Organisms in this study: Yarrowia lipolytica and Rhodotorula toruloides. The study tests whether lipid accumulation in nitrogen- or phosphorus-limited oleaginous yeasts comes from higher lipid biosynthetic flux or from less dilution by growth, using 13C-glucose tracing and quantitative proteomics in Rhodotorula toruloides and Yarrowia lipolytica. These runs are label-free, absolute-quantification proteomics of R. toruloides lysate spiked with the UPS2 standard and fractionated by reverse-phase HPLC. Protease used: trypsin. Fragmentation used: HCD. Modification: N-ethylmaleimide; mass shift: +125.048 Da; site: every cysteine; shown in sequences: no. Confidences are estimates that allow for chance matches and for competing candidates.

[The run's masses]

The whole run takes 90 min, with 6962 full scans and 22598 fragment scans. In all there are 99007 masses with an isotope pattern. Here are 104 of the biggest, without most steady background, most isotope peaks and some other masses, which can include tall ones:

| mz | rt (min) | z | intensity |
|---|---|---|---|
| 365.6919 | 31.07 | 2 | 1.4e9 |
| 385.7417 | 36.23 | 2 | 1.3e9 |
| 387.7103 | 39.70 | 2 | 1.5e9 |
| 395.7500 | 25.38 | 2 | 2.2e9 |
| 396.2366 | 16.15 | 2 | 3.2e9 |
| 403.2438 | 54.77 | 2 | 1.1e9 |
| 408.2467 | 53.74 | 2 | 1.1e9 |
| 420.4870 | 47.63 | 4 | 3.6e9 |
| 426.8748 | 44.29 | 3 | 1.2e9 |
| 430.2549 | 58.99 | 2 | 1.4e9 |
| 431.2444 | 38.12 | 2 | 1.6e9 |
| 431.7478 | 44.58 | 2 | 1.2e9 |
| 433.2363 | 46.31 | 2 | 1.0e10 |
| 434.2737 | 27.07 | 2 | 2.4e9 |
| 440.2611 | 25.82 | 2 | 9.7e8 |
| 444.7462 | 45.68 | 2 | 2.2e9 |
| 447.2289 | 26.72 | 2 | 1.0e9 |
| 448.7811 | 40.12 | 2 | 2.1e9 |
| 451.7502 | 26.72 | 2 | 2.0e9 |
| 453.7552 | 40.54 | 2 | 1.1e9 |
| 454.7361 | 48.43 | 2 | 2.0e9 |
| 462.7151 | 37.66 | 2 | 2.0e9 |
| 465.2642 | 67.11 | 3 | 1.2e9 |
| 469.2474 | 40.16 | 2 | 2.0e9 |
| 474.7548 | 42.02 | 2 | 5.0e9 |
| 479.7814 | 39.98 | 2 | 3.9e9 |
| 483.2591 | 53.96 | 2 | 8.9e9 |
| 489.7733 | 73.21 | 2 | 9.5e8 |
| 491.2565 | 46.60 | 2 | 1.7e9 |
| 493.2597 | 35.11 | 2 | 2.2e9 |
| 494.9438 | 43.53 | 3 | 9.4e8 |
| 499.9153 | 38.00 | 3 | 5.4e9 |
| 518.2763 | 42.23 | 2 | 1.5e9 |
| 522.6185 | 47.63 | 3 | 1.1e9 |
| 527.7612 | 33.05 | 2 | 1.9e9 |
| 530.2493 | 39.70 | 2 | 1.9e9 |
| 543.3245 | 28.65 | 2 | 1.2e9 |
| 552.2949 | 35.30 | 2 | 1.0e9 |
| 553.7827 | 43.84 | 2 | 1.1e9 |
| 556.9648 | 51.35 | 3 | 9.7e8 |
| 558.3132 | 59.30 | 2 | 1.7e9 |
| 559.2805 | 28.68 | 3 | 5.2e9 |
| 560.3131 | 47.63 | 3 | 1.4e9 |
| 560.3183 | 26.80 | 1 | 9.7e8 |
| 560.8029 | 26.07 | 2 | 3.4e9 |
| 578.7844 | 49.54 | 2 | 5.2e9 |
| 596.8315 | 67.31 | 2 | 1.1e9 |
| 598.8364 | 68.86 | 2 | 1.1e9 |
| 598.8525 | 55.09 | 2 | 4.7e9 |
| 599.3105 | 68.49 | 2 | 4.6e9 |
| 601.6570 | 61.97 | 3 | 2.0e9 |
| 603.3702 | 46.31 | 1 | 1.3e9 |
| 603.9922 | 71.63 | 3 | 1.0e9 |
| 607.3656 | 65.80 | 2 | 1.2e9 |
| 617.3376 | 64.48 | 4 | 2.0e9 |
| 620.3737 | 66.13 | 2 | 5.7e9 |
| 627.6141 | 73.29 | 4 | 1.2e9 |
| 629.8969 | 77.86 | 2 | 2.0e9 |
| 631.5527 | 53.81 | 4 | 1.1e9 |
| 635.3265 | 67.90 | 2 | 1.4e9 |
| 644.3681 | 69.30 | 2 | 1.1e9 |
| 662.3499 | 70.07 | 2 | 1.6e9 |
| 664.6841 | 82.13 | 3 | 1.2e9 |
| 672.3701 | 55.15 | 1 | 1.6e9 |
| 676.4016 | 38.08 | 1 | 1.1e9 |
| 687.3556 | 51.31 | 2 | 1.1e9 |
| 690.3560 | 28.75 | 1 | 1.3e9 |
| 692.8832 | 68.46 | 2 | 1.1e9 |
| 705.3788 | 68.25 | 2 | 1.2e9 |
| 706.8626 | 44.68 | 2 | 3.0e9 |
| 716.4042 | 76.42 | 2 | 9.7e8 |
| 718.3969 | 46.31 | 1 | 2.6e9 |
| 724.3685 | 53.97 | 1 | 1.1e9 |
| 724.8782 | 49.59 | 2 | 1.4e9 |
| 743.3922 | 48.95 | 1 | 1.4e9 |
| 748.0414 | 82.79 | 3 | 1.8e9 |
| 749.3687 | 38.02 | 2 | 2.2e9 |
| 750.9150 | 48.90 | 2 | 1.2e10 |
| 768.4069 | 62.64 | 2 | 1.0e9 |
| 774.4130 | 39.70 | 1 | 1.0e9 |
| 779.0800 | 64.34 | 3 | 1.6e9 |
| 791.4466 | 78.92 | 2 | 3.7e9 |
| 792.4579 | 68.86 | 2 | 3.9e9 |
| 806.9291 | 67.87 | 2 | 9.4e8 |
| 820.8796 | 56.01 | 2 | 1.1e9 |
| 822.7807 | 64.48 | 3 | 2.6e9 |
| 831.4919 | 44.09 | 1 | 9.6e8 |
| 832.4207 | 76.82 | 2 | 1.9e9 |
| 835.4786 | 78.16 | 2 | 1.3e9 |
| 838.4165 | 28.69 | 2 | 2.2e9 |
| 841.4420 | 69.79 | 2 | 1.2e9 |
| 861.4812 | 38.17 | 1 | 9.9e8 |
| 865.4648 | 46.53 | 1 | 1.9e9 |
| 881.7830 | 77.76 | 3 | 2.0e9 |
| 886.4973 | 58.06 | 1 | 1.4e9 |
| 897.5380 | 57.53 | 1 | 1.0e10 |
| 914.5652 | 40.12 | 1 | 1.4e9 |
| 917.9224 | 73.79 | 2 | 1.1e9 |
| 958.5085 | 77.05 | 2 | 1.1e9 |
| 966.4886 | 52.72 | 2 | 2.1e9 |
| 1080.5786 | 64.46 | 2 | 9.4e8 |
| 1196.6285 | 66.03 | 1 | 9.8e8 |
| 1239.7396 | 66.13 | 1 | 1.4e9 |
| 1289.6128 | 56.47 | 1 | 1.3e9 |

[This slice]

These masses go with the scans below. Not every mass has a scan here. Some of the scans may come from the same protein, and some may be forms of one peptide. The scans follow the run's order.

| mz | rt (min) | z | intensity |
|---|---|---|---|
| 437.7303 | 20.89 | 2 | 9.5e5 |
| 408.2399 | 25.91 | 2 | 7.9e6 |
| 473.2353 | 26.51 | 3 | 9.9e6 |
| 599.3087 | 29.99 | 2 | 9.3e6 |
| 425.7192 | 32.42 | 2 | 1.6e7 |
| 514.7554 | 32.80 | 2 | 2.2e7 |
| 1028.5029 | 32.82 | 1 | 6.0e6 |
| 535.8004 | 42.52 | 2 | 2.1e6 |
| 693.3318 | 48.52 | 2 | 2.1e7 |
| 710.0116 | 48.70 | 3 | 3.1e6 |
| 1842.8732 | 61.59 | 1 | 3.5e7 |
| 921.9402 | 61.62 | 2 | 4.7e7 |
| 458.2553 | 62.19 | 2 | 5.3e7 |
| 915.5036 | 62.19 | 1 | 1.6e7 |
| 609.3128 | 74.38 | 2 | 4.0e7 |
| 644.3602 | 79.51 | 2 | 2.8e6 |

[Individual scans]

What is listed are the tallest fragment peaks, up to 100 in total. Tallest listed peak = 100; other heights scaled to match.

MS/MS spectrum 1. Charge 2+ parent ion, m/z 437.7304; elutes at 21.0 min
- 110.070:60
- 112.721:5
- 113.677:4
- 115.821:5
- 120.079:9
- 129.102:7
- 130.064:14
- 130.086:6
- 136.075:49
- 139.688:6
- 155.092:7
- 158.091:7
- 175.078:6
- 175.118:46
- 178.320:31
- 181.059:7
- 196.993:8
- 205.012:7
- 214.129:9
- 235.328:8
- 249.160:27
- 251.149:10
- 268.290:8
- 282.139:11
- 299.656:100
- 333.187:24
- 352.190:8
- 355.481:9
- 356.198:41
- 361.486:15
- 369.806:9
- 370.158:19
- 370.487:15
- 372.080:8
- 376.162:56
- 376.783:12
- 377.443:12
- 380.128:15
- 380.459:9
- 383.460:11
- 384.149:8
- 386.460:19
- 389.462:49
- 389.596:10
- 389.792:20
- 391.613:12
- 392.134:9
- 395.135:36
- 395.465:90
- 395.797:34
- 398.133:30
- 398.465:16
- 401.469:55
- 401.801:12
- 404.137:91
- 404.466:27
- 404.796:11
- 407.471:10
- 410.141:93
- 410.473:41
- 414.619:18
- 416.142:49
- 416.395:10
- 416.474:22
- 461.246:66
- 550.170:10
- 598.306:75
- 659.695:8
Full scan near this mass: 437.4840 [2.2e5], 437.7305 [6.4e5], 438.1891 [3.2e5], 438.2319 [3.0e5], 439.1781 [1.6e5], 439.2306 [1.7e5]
Matches: no peptide assigned

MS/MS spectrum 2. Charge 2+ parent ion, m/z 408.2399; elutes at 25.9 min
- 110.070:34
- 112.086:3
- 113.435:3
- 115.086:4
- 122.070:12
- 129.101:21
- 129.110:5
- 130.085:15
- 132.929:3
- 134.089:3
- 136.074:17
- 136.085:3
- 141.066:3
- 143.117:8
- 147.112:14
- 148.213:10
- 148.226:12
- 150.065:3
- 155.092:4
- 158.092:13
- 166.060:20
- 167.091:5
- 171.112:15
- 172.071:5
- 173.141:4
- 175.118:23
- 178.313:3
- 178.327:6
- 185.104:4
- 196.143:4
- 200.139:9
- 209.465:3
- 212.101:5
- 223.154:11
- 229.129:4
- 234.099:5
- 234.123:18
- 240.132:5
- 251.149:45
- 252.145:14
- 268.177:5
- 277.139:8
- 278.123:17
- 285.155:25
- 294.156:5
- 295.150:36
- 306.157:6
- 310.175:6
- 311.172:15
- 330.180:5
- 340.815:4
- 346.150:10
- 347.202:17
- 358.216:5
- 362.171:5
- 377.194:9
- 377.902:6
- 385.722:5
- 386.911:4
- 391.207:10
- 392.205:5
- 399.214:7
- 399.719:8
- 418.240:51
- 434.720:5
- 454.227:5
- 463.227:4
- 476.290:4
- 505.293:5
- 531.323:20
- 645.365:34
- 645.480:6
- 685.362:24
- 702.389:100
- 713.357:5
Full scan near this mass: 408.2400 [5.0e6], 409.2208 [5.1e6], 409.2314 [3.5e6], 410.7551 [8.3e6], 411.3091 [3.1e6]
Matches:
1. LGNLKDR, probability 0.75
Source protein: Uncharacterized protein (FGENESH: predicted gene_7.135, A0A0K3CDT8), if the peptide is right
Matched peaks: 175.118 [y1+] | 418.240 [y3+] | 531.323 [y4+] | 645.365 [y5+] | 702.389 [y6+] | 171.112 [b2+] | 285.155 [b3+] | 158.092 [y1-NH3+] | 685.362 [y6-NH3+] | 143.117 [a2+] | 112.086 [R-NH3 immonium]

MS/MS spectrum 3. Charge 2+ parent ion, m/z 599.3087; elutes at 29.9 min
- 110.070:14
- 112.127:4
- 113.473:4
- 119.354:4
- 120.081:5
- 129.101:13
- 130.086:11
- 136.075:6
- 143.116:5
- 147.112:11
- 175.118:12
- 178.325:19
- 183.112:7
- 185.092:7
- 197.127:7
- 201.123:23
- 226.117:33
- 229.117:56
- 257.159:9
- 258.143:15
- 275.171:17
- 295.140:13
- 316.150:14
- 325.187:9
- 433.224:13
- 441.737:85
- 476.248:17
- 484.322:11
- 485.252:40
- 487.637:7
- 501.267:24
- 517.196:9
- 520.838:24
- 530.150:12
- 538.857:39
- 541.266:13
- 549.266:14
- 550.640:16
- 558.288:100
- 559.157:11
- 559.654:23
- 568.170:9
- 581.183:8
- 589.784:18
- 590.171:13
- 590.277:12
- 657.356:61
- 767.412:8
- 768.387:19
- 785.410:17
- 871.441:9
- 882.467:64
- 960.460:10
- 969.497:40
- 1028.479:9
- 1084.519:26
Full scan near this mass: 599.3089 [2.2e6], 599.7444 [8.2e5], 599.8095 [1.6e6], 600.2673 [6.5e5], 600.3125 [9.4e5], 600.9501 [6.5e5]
Matches:
1. LDSPQVGPEQK, probability 0.99
Source protein: Calcium binding protein 39 (Rt10032_c12g4892, A0A511KLQ0)
Matched peaks: 147.112 [y1+] | 275.171 [y2+] | 501.267 [y4+] | 558.288 [y5+] | 657.356 [y6+] | 785.410 [y7+] | 882.467 [y8+] | 441.737 [y8++] | 969.497 [y9+] | 485.252 [y9++] | 1084.519 [y10+] | 229.117 [b2+] | 316.150 [b3+] | 541.266 [b5+] | 129.101 [y1-H2O+] | 130.086 [y1-NH3+] | 257.159 [y2-H2O+] | 258.143 [y2-NH3+] | 768.387 [y7-NH3+] | 433.224 [y8-NH3++] | 476.248 [y9-H2O++] | 201.123 [a2+] | 185.092 [internal SP] | 226.117 [internal PQ] | 325.187 [internal PQV]

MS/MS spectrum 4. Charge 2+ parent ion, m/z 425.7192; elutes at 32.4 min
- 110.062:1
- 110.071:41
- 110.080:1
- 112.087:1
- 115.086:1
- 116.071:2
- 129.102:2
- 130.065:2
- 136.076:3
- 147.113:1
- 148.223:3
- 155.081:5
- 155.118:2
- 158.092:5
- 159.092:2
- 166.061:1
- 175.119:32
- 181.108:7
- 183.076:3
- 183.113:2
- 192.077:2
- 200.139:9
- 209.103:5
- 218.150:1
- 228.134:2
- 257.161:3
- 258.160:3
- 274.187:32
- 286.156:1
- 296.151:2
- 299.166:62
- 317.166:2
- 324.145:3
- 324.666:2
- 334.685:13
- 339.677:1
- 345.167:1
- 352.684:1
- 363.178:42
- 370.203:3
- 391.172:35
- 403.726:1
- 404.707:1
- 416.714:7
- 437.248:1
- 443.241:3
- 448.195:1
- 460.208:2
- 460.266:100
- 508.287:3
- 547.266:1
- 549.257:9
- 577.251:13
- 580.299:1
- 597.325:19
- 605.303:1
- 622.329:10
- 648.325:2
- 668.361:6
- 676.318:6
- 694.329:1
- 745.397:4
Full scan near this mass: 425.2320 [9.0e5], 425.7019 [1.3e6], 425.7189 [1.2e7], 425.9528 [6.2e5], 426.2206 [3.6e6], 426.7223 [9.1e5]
Matches:
1. (pyro)-QAAHWVR, probability 0.99
Source protein: Peptidase family M1-domain containing protein (AAT19DRAFT_11011, A0A2S9ZYN5)
Matched peaks: 175.119 [y1+] | 274.187 [y2+] | 460.266 [y3+] | 597.325 [y4+] | 299.166 [y4++] | 668.361 [y5+] | 334.685 [y5++] | 370.203 [y6++] | 183.076 [b2+] | 391.172 [b4+] | 577.251 [b5+] | 676.318 [b6+] | 158.092 [y1-NH3+] | 257.161 [y2-NH3+] | 443.241 [y3-NH3+] | 580.299 [y4-NH3+] | 155.081 [a2+] | 363.178 [a4+] | 549.257 [a5+] | 648.325 [a6+] | 416.714 [precursor-H2O++] | 181.108 [internal AH-CO] | 209.103 [internal AH] | 258.160 [internal WV-CO] | 286.156 [internal WV] | 296.151 [internal HW-CO] | 324.145 [internal HW] | 110.071 [H immonium] | 112.087 [R-NH3 immonium] | 159.092 [W immonium]

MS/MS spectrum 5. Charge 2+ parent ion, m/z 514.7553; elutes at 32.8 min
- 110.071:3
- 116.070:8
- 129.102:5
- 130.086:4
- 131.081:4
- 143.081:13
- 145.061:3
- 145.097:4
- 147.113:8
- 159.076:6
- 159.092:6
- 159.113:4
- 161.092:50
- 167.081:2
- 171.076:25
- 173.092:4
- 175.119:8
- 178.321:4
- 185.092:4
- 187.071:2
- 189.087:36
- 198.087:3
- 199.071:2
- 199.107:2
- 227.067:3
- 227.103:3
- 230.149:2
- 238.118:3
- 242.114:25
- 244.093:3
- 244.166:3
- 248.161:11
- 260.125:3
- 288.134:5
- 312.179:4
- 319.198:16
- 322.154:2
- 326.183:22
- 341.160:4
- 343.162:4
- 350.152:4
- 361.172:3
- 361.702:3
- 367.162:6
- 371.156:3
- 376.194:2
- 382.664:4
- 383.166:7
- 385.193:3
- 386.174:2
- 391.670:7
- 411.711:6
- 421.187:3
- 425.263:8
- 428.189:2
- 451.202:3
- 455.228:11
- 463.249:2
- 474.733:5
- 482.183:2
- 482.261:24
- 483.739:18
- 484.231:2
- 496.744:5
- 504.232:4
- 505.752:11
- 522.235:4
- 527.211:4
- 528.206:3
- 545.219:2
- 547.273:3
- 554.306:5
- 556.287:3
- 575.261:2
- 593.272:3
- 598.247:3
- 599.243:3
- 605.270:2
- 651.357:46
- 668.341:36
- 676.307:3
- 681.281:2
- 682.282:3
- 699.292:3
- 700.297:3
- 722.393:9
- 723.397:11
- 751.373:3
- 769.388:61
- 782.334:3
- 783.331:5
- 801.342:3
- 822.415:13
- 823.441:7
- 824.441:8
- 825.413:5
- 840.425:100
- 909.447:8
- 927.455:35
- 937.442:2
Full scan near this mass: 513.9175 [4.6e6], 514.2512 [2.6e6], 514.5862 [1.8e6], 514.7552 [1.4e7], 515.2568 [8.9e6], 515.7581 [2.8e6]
Matches:
1. TSATWYATK, probability 0.90
Matched peaks: 147.113 [y1+] | 248.161 [y2+] | 319.198 [y3+] | 482.261 [y4+] | 668.341 [y5+] | 769.388 [y6+] | 840.425 [y7+] | 927.455 [y8+] | 189.087 [b2+] | 260.125 [b3+] | 361.172 [b4+] | 129.102 [y1-H2O+] | 130.086 [y1-NH3+] | 230.149 [y2-H2O+] | 751.373 [y6-H2O+] | 376.194 [y6-H2O++] | 822.415 [y7-H2O+] | 411.711 [y7-H2O++] | 909.447 [y8-H2O+] | 455.228 [y8-H2O++] | 171.076 [b2-H2O+] | 242.114 [b3-H2O+] | 343.162 [b4-H2O+] | 161.092 [a2+] | 505.752 [precursor-H2O++] | 131.081 [internal SA-CO] | 145.097 [internal AT-CO] | 159.076 [internal SA] | 173.092 [internal AT] | 288.134 [internal TW] | 322.154 [internal WY-CO] | 350.152 [internal WY] | 421.187 [internal WYA] | 522.235 [internal ATWY] | 159.092 [W immonium]

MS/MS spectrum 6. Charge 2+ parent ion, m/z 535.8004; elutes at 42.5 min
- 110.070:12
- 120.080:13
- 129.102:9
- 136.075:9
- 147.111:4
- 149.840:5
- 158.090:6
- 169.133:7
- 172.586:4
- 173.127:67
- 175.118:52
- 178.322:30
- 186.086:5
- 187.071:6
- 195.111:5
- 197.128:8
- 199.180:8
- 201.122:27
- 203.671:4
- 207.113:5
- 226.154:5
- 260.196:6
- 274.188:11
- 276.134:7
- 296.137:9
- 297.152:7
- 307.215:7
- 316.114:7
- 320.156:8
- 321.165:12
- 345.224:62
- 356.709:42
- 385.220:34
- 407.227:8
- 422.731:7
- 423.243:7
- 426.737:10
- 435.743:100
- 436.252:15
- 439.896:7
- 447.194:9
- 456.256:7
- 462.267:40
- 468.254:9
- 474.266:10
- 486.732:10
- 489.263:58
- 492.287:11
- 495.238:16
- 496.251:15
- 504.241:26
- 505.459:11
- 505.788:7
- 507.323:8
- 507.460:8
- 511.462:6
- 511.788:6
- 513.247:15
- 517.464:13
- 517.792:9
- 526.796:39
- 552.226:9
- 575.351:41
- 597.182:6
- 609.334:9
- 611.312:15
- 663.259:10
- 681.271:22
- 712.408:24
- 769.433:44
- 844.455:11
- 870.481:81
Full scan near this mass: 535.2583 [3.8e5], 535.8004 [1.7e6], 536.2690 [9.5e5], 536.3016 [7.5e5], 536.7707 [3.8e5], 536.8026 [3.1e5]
Matches: no peptide assigned

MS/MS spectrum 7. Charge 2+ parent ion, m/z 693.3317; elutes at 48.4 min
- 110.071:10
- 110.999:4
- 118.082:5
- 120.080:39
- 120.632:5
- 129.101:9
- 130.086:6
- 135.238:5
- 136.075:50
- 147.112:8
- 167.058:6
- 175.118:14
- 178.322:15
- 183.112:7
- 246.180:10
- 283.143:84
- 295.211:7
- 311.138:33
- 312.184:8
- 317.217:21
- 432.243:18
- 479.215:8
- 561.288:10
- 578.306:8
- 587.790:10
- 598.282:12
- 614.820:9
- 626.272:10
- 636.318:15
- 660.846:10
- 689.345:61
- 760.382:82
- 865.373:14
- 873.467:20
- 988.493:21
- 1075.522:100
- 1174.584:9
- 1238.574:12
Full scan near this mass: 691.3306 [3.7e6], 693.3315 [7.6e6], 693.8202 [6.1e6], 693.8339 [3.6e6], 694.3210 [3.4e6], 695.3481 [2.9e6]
Matches:
1. FYSDLAGAEN(deam)AVK, probability 0.99
Source protein: Mitochondrial carrier domain-containing protein (AAT19DRAFT_8889, A0A2T0AIH6)
Matched peaks: 147.112 [y1+] | 246.180 [y2+] | 317.217 [y3+] | 432.243 [y4+] | 561.288 [y5+] | 689.345 [y7+] | 760.382 [y8+] | 873.467 [y9+] | 988.493 [y10+] | 1075.522 [y11+] | 1238.574 [y12+] | 311.138 [b2+] | 626.272 [b5+] | 129.101 [y1-H2O+] | 130.086 [y1-NH3+] | 283.143 [a2+] | 598.282 [a5+] | 479.215 [internal YSDL] | 120.080 [F immonium] | 136.075 [Y immonium]

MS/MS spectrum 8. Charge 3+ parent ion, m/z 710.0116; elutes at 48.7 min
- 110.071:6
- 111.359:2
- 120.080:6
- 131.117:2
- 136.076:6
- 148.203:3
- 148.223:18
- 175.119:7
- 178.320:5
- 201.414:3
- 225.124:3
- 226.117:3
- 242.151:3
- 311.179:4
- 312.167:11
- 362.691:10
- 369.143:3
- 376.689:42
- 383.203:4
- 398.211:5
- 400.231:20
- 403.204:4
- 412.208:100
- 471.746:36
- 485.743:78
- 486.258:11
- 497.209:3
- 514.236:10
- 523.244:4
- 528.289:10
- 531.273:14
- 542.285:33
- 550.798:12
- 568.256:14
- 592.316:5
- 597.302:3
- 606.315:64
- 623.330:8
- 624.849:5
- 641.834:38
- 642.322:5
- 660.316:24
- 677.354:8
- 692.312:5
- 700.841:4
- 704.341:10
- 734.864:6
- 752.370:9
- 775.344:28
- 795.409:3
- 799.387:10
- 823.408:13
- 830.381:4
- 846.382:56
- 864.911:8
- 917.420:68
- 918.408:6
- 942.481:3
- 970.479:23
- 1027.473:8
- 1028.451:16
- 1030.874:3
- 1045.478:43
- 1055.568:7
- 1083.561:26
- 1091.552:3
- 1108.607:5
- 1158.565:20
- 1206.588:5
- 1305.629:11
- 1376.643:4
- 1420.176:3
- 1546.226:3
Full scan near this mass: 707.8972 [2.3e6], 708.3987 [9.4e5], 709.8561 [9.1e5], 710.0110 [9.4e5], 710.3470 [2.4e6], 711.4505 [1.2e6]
Matches:
1. RISEHEAFLQAADEMPQR, probability 0.99
Source protein: RNase III domain-containing protein (AAT19DRAFT_12885, A0A2T0ACZ2)
Matched peaks: 175.119 [y1+] | 400.231 [y3+] | 531.273 [y4+] | 660.316 [y5+] | 775.344 [y6+] | 846.382 [y7+] | 917.420 [y8+] | 1045.478 [y9+] | 523.244 [y9++] | 1158.565 [y10+] | 1305.629 [y11+] | 623.330 [b5+] | 312.167 [b5++] | 752.370 [b6+] | 376.689 [b6++] | 823.408 [b7+] | 412.208 [b7++] | 970.479 [b8+] | 485.743 [b8++] | 1083.561 [b9+] | 542.285 [b9++] | 606.315 [b10++] | 641.834 [b11++] | 677.354 [b12++] | 734.864 [b13++] | 799.387 [b14++] | 864.911 [b15++] | 383.203 [y3-NH3+] | 1027.473 [y9-H2O+] | 1028.451 [y9-NH3+] | 403.204 [b7-H2O++] | 795.409 [a7+] | 942.481 [a8+] | 1055.568 [a9+] | 704.341 [precursor-NH3+++] | 226.117 [internal PQ] | 242.151 [internal LQ] | 110.071 [H immonium] | 120.080 [F immonium]

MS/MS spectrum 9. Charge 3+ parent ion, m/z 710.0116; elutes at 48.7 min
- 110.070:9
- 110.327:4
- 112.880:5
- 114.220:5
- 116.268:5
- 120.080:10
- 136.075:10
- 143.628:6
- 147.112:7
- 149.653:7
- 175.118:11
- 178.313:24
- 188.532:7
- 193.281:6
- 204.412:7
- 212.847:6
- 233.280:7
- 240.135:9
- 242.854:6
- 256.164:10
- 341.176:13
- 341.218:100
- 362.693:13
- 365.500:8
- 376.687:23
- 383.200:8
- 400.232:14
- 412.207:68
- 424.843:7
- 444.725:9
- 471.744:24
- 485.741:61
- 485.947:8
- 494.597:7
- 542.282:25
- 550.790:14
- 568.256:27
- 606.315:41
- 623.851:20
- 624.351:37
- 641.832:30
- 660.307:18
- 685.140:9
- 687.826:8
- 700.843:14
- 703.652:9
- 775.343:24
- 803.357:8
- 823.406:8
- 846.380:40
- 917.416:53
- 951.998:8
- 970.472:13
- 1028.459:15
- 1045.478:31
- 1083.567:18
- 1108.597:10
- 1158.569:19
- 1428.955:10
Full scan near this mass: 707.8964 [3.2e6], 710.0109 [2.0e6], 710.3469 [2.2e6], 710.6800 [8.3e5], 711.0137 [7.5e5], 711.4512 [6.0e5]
Same precursor as scan 8 and at about the same time. The peaks in common include scan 8's y1+, y3+, y5+, y6+, y7+, y8+, y9+ and y10+.
Matches:
1. RISEHEAFLQAADEMPQR, probability 0.99
Source protein: RNase III domain-containing protein (AAT19DRAFT_12885, A0A2T0ACZ2)
Matched peaks: 175.118 [y1+] | 400.232 [y3+] | 660.307 [y5+] | 775.343 [y6+] | 846.380 [y7+] | 917.416 [y8+] | 1045.478 [y9+] | 1158.569 [y10+] | 376.687 [b6++] | 823.406 [b7+] | 412.207 [b7++] | 970.472 [b8+] | 485.741 [b8++] | 1083.567 [b9+] | 542.282 [b9++] | 606.315 [b10++] | 641.832 [b11++] | 383.200 [y3-NH3+] | 1028.459 [y9-NH3+] | 110.070 [H immonium] | 120.080 [F immonium]

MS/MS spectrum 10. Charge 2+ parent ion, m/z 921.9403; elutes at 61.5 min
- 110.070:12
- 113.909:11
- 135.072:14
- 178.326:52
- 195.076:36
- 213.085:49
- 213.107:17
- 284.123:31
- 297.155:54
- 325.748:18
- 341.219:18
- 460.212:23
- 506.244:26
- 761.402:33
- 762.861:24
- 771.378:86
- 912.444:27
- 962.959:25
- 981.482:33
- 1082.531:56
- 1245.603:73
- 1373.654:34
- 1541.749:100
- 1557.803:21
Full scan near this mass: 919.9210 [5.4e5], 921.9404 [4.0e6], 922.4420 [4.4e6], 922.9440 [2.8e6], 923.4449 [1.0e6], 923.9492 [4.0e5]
Matches:
1. (ac)-STAPAQYTGYAALTEEK, probability 0.90
Source protein: RHTO0S02e11958g1_1 (RHTO0S_02e11958g, A0A061APA0)
Matched peaks: 506.244 [y4+] | 761.402 [y7+] | 981.482 [y9+] | 1082.531 [y10+] | 1245.603 [y11+] | 1373.654 [y12+] | 1541.749 [y14+] | 771.378 [y14++] | 762.861 [y14-NH3++] | 213.085 [b2-H2O+] | 284.123 [b3-H2O+] | 297.155 [internal PAQ]

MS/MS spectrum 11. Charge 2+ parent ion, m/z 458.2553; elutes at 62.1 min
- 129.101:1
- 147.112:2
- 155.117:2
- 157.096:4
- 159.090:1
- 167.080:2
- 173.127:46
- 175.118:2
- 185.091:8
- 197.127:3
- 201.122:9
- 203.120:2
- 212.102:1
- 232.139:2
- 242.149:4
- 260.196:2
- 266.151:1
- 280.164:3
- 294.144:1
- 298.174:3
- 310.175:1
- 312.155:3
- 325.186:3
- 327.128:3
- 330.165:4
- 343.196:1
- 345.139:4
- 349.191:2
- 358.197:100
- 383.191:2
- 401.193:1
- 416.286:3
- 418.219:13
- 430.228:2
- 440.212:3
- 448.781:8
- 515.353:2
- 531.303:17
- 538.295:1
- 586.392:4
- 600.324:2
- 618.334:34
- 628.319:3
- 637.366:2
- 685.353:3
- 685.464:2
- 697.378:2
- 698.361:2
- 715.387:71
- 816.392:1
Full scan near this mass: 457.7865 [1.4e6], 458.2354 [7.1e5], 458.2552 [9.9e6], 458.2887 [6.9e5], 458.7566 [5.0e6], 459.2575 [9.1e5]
Matches:
1. SLPSLWGR, probability 0.99
Source protein: Mitochondrial carrier domain-containing protein (AAT19DRAFT_8889, A0A2T0AIH6)
Matched peaks: 175.118 [y1+] | 232.139 [y2+] | 418.219 [y3+] | 531.303 [y4+] | 266.151 [y4++] | 618.334 [y5+] | 715.387 [y6+] | 358.197 [y6++] | 201.122 [b2+] | 298.174 [b3+] | 401.193 [y3-NH3+] | 600.324 [y5-H2O+] | 697.378 [y6-H2O+] | 698.361 [y6-NH3+] | 349.191 [y6-H2O++] | 280.164 [b3-H2O+] | 173.127 [a2+] | 157.096 [internal PS-CO] | 167.080 [internal PS-H2O] | 185.091 [internal PS] | 159.090 [W immonium]

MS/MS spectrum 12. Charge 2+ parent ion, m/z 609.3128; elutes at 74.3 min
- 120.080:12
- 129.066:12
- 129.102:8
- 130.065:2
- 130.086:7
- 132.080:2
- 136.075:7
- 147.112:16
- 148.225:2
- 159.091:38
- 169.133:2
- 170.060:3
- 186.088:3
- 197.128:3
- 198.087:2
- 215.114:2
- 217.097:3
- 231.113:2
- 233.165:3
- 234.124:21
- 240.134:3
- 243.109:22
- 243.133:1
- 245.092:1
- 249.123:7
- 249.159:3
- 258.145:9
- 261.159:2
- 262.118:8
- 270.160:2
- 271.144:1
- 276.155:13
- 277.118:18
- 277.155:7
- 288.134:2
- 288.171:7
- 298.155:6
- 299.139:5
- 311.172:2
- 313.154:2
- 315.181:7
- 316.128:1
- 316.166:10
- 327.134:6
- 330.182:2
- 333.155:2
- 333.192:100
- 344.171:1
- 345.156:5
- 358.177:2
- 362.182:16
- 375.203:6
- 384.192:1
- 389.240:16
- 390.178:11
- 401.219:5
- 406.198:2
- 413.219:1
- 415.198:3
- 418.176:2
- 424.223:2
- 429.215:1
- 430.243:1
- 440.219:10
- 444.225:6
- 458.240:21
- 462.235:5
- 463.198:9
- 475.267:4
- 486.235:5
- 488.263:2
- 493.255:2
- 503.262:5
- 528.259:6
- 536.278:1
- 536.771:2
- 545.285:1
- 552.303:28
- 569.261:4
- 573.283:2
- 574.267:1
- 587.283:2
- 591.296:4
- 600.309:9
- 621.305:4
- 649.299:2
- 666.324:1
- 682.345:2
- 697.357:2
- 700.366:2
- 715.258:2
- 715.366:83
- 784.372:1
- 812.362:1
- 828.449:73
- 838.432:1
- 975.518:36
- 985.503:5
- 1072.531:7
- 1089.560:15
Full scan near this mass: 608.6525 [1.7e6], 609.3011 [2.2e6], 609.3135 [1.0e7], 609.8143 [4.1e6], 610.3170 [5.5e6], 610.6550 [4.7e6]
Matches:
1. GANFLYYLEK, probability 0.99
Source protein: Peptidase family M1-domain containing protein (AAT19DRAFT_11011, A0A2S9ZYN5)
Matched peaks: 147.112 [y1+] | 276.155 [y2+] | 389.240 [y3+] | 552.303 [y4+] | 715.366 [y5+] | 828.449 [y6+] | 975.518 [y7+] | 488.263 [y7++] | 1089.560 [y8+] | 545.285 [y8++] | 129.066 [b2+] | 243.109 [b3+] | 390.178 [b4+] | 503.262 [b5+] | 666.324 [b6+] | 129.102 [y1-H2O+] | 130.086 [y1-NH3+] | 258.145 [y2-H2O+] | 697.357 [y5-H2O+] | 1072.531 [y8-NH3+] | 536.278 [y8-H2O++] | 536.771 [y8-NH3++] | 486.235 [b5-NH3+] | 649.299 [b6-NH3+] | 812.362 [b7-NH3+] | 215.114 [a3+] | 362.182 [a4+] | 475.267 [a5+] | 600.309 [precursor-H2O++] | 186.088 [internal AN] | 233.165 [internal FL-CO] | 234.124 [internal NF-CO] | 243.133 [internal LE] | 249.159 [internal LY-CO] | 261.159 [internal FL] | 262.118 [internal NF] | 277.155 [internal LY] | 299.139 [internal YY-CO] | 327.134 [internal YY] | 333.155 [internal ANF] | 375.203 [internal NFL] | 406.198 [internal YLE] | 424.223 [internal FLY] | 440.219 [internal LYY] | 569.261 [internal YYLE] | 587.283 [internal FLYY] | 120.080 [F immonium] | 136.075 [Y immonium]

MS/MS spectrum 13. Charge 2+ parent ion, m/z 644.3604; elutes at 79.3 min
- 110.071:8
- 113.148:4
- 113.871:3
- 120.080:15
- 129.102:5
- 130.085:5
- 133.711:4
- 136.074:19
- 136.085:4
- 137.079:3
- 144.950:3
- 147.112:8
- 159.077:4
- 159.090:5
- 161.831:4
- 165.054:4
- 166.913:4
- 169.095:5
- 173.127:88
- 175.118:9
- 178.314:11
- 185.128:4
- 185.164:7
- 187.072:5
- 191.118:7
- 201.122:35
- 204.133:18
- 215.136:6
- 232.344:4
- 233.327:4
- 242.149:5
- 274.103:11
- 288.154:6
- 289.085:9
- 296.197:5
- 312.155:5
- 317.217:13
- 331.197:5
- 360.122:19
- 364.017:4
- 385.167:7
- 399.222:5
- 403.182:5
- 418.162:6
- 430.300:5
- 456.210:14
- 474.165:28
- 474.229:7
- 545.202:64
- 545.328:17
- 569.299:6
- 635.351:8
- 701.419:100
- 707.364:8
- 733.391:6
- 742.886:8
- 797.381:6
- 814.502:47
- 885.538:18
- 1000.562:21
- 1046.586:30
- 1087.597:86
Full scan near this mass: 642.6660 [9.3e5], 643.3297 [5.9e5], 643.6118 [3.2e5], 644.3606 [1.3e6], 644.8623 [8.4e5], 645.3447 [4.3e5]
Matches:
1. SLSDALGVDILGK, probability 0.99
Source protein: a variant or close relative of cysteine synthase (FGENESH: predicted gene_3.315, A0A0K3CAU2)
Matched peaks: 147.112 [y1+] | 204.133 [y2+] | 317.217 [y3+] | 430.300 [y4+] | 545.328 [y5+] | 701.419 [y7+] | 814.502 [y8+] | 885.538 [y9+] | 1000.562 [y10+] | 1087.597 [y11+] | 201.122 [b2+] | 288.154 [b3+] | 403.182 [b4+] | 129.102 [y1-H2O+] | 130.085 [y1-NH3+] | 385.167 [b4-H2O+] | 456.210 [b5-H2O+] | 569.299 [b6-H2O+] | 173.127 [a2+] | 635.351 [precursor-H2O++] | 159.077 [internal DA-CO] | 185.128 [internal AL] | 187.072 [internal DA] | 242.149 [internal ALG] | 274.103 [internal SDA] | 399.222 [internal DILG]

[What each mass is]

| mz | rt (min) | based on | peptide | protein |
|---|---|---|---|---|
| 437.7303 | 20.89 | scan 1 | unknown | - |
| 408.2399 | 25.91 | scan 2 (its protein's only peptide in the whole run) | LGNLKDR (uncertain) | Uncharacterized protein (A0A0K3CDT8), if the peptide is right (rests on one peptide) |
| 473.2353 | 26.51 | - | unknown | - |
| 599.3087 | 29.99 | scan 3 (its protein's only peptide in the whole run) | LDSPQVGPEQK | Calcium binding protein 39 (A0A511KLQ0) (rests on one peptide) |
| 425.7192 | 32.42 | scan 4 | (pyro)-QAAHWVR | Peptidase family M1-domain containing protein (A0A2S9ZYN5) |
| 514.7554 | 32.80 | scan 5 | TSATWYATK | - |
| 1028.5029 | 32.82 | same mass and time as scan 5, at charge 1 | TSATWYATK | - |
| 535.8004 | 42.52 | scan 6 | unknown | - |
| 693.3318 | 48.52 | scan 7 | FYSDLAGAEN(deam)AVK | Mitochondrial carrier domain-containing protein (A0A2T0AIH6) |
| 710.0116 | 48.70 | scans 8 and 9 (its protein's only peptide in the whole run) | RISEHEAFLQAADEMPQR | RNase III domain-containing protein (A0A2T0ACZ2) (rests on one peptide) |
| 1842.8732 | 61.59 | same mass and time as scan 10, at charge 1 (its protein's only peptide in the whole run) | (ac)-STAPAQYTGYAALTEEK | RHTO0S02e11958g1_1 (A0A061APA0) (rests on one peptide) |
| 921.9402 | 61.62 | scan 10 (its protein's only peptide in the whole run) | (ac)-STAPAQYTGYAALTEEK | RHTO0S02e11958g1_1 (A0A061APA0) (rests on one peptide) |
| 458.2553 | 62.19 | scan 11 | SLPSLWGR | Mitochondrial carrier domain-containing protein (A0A2T0AIH6) |
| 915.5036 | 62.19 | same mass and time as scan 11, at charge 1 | SLPSLWGR | Mitochondrial carrier domain-containing protein (A0A2T0AIH6) |
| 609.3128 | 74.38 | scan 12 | GANFLYYLEK | Peptidase family M1-domain containing protein (A0A2S9ZYN5) |
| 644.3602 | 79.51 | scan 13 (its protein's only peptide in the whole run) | SLSDALGVDILGK | a variant or close relative of cysteine synthase (A0A0K3CAU2) (rests on one peptide) |

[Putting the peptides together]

- Scans 4 and 12: 2 peptides of Peptidase family M1-domain containing protein (AAT19DRAFT_11011, A0A2S9ZYN5). These scans cover residues 399-408 and 573-579 of its 636 residues.
- Scans 7 and 11: 2 peptides of Mitochondrial carrier domain-containing protein (AAT19DRAFT_8889, A0A2T0AIH6). These scans cover residues 171-183 and 244-251 of its 384 residues.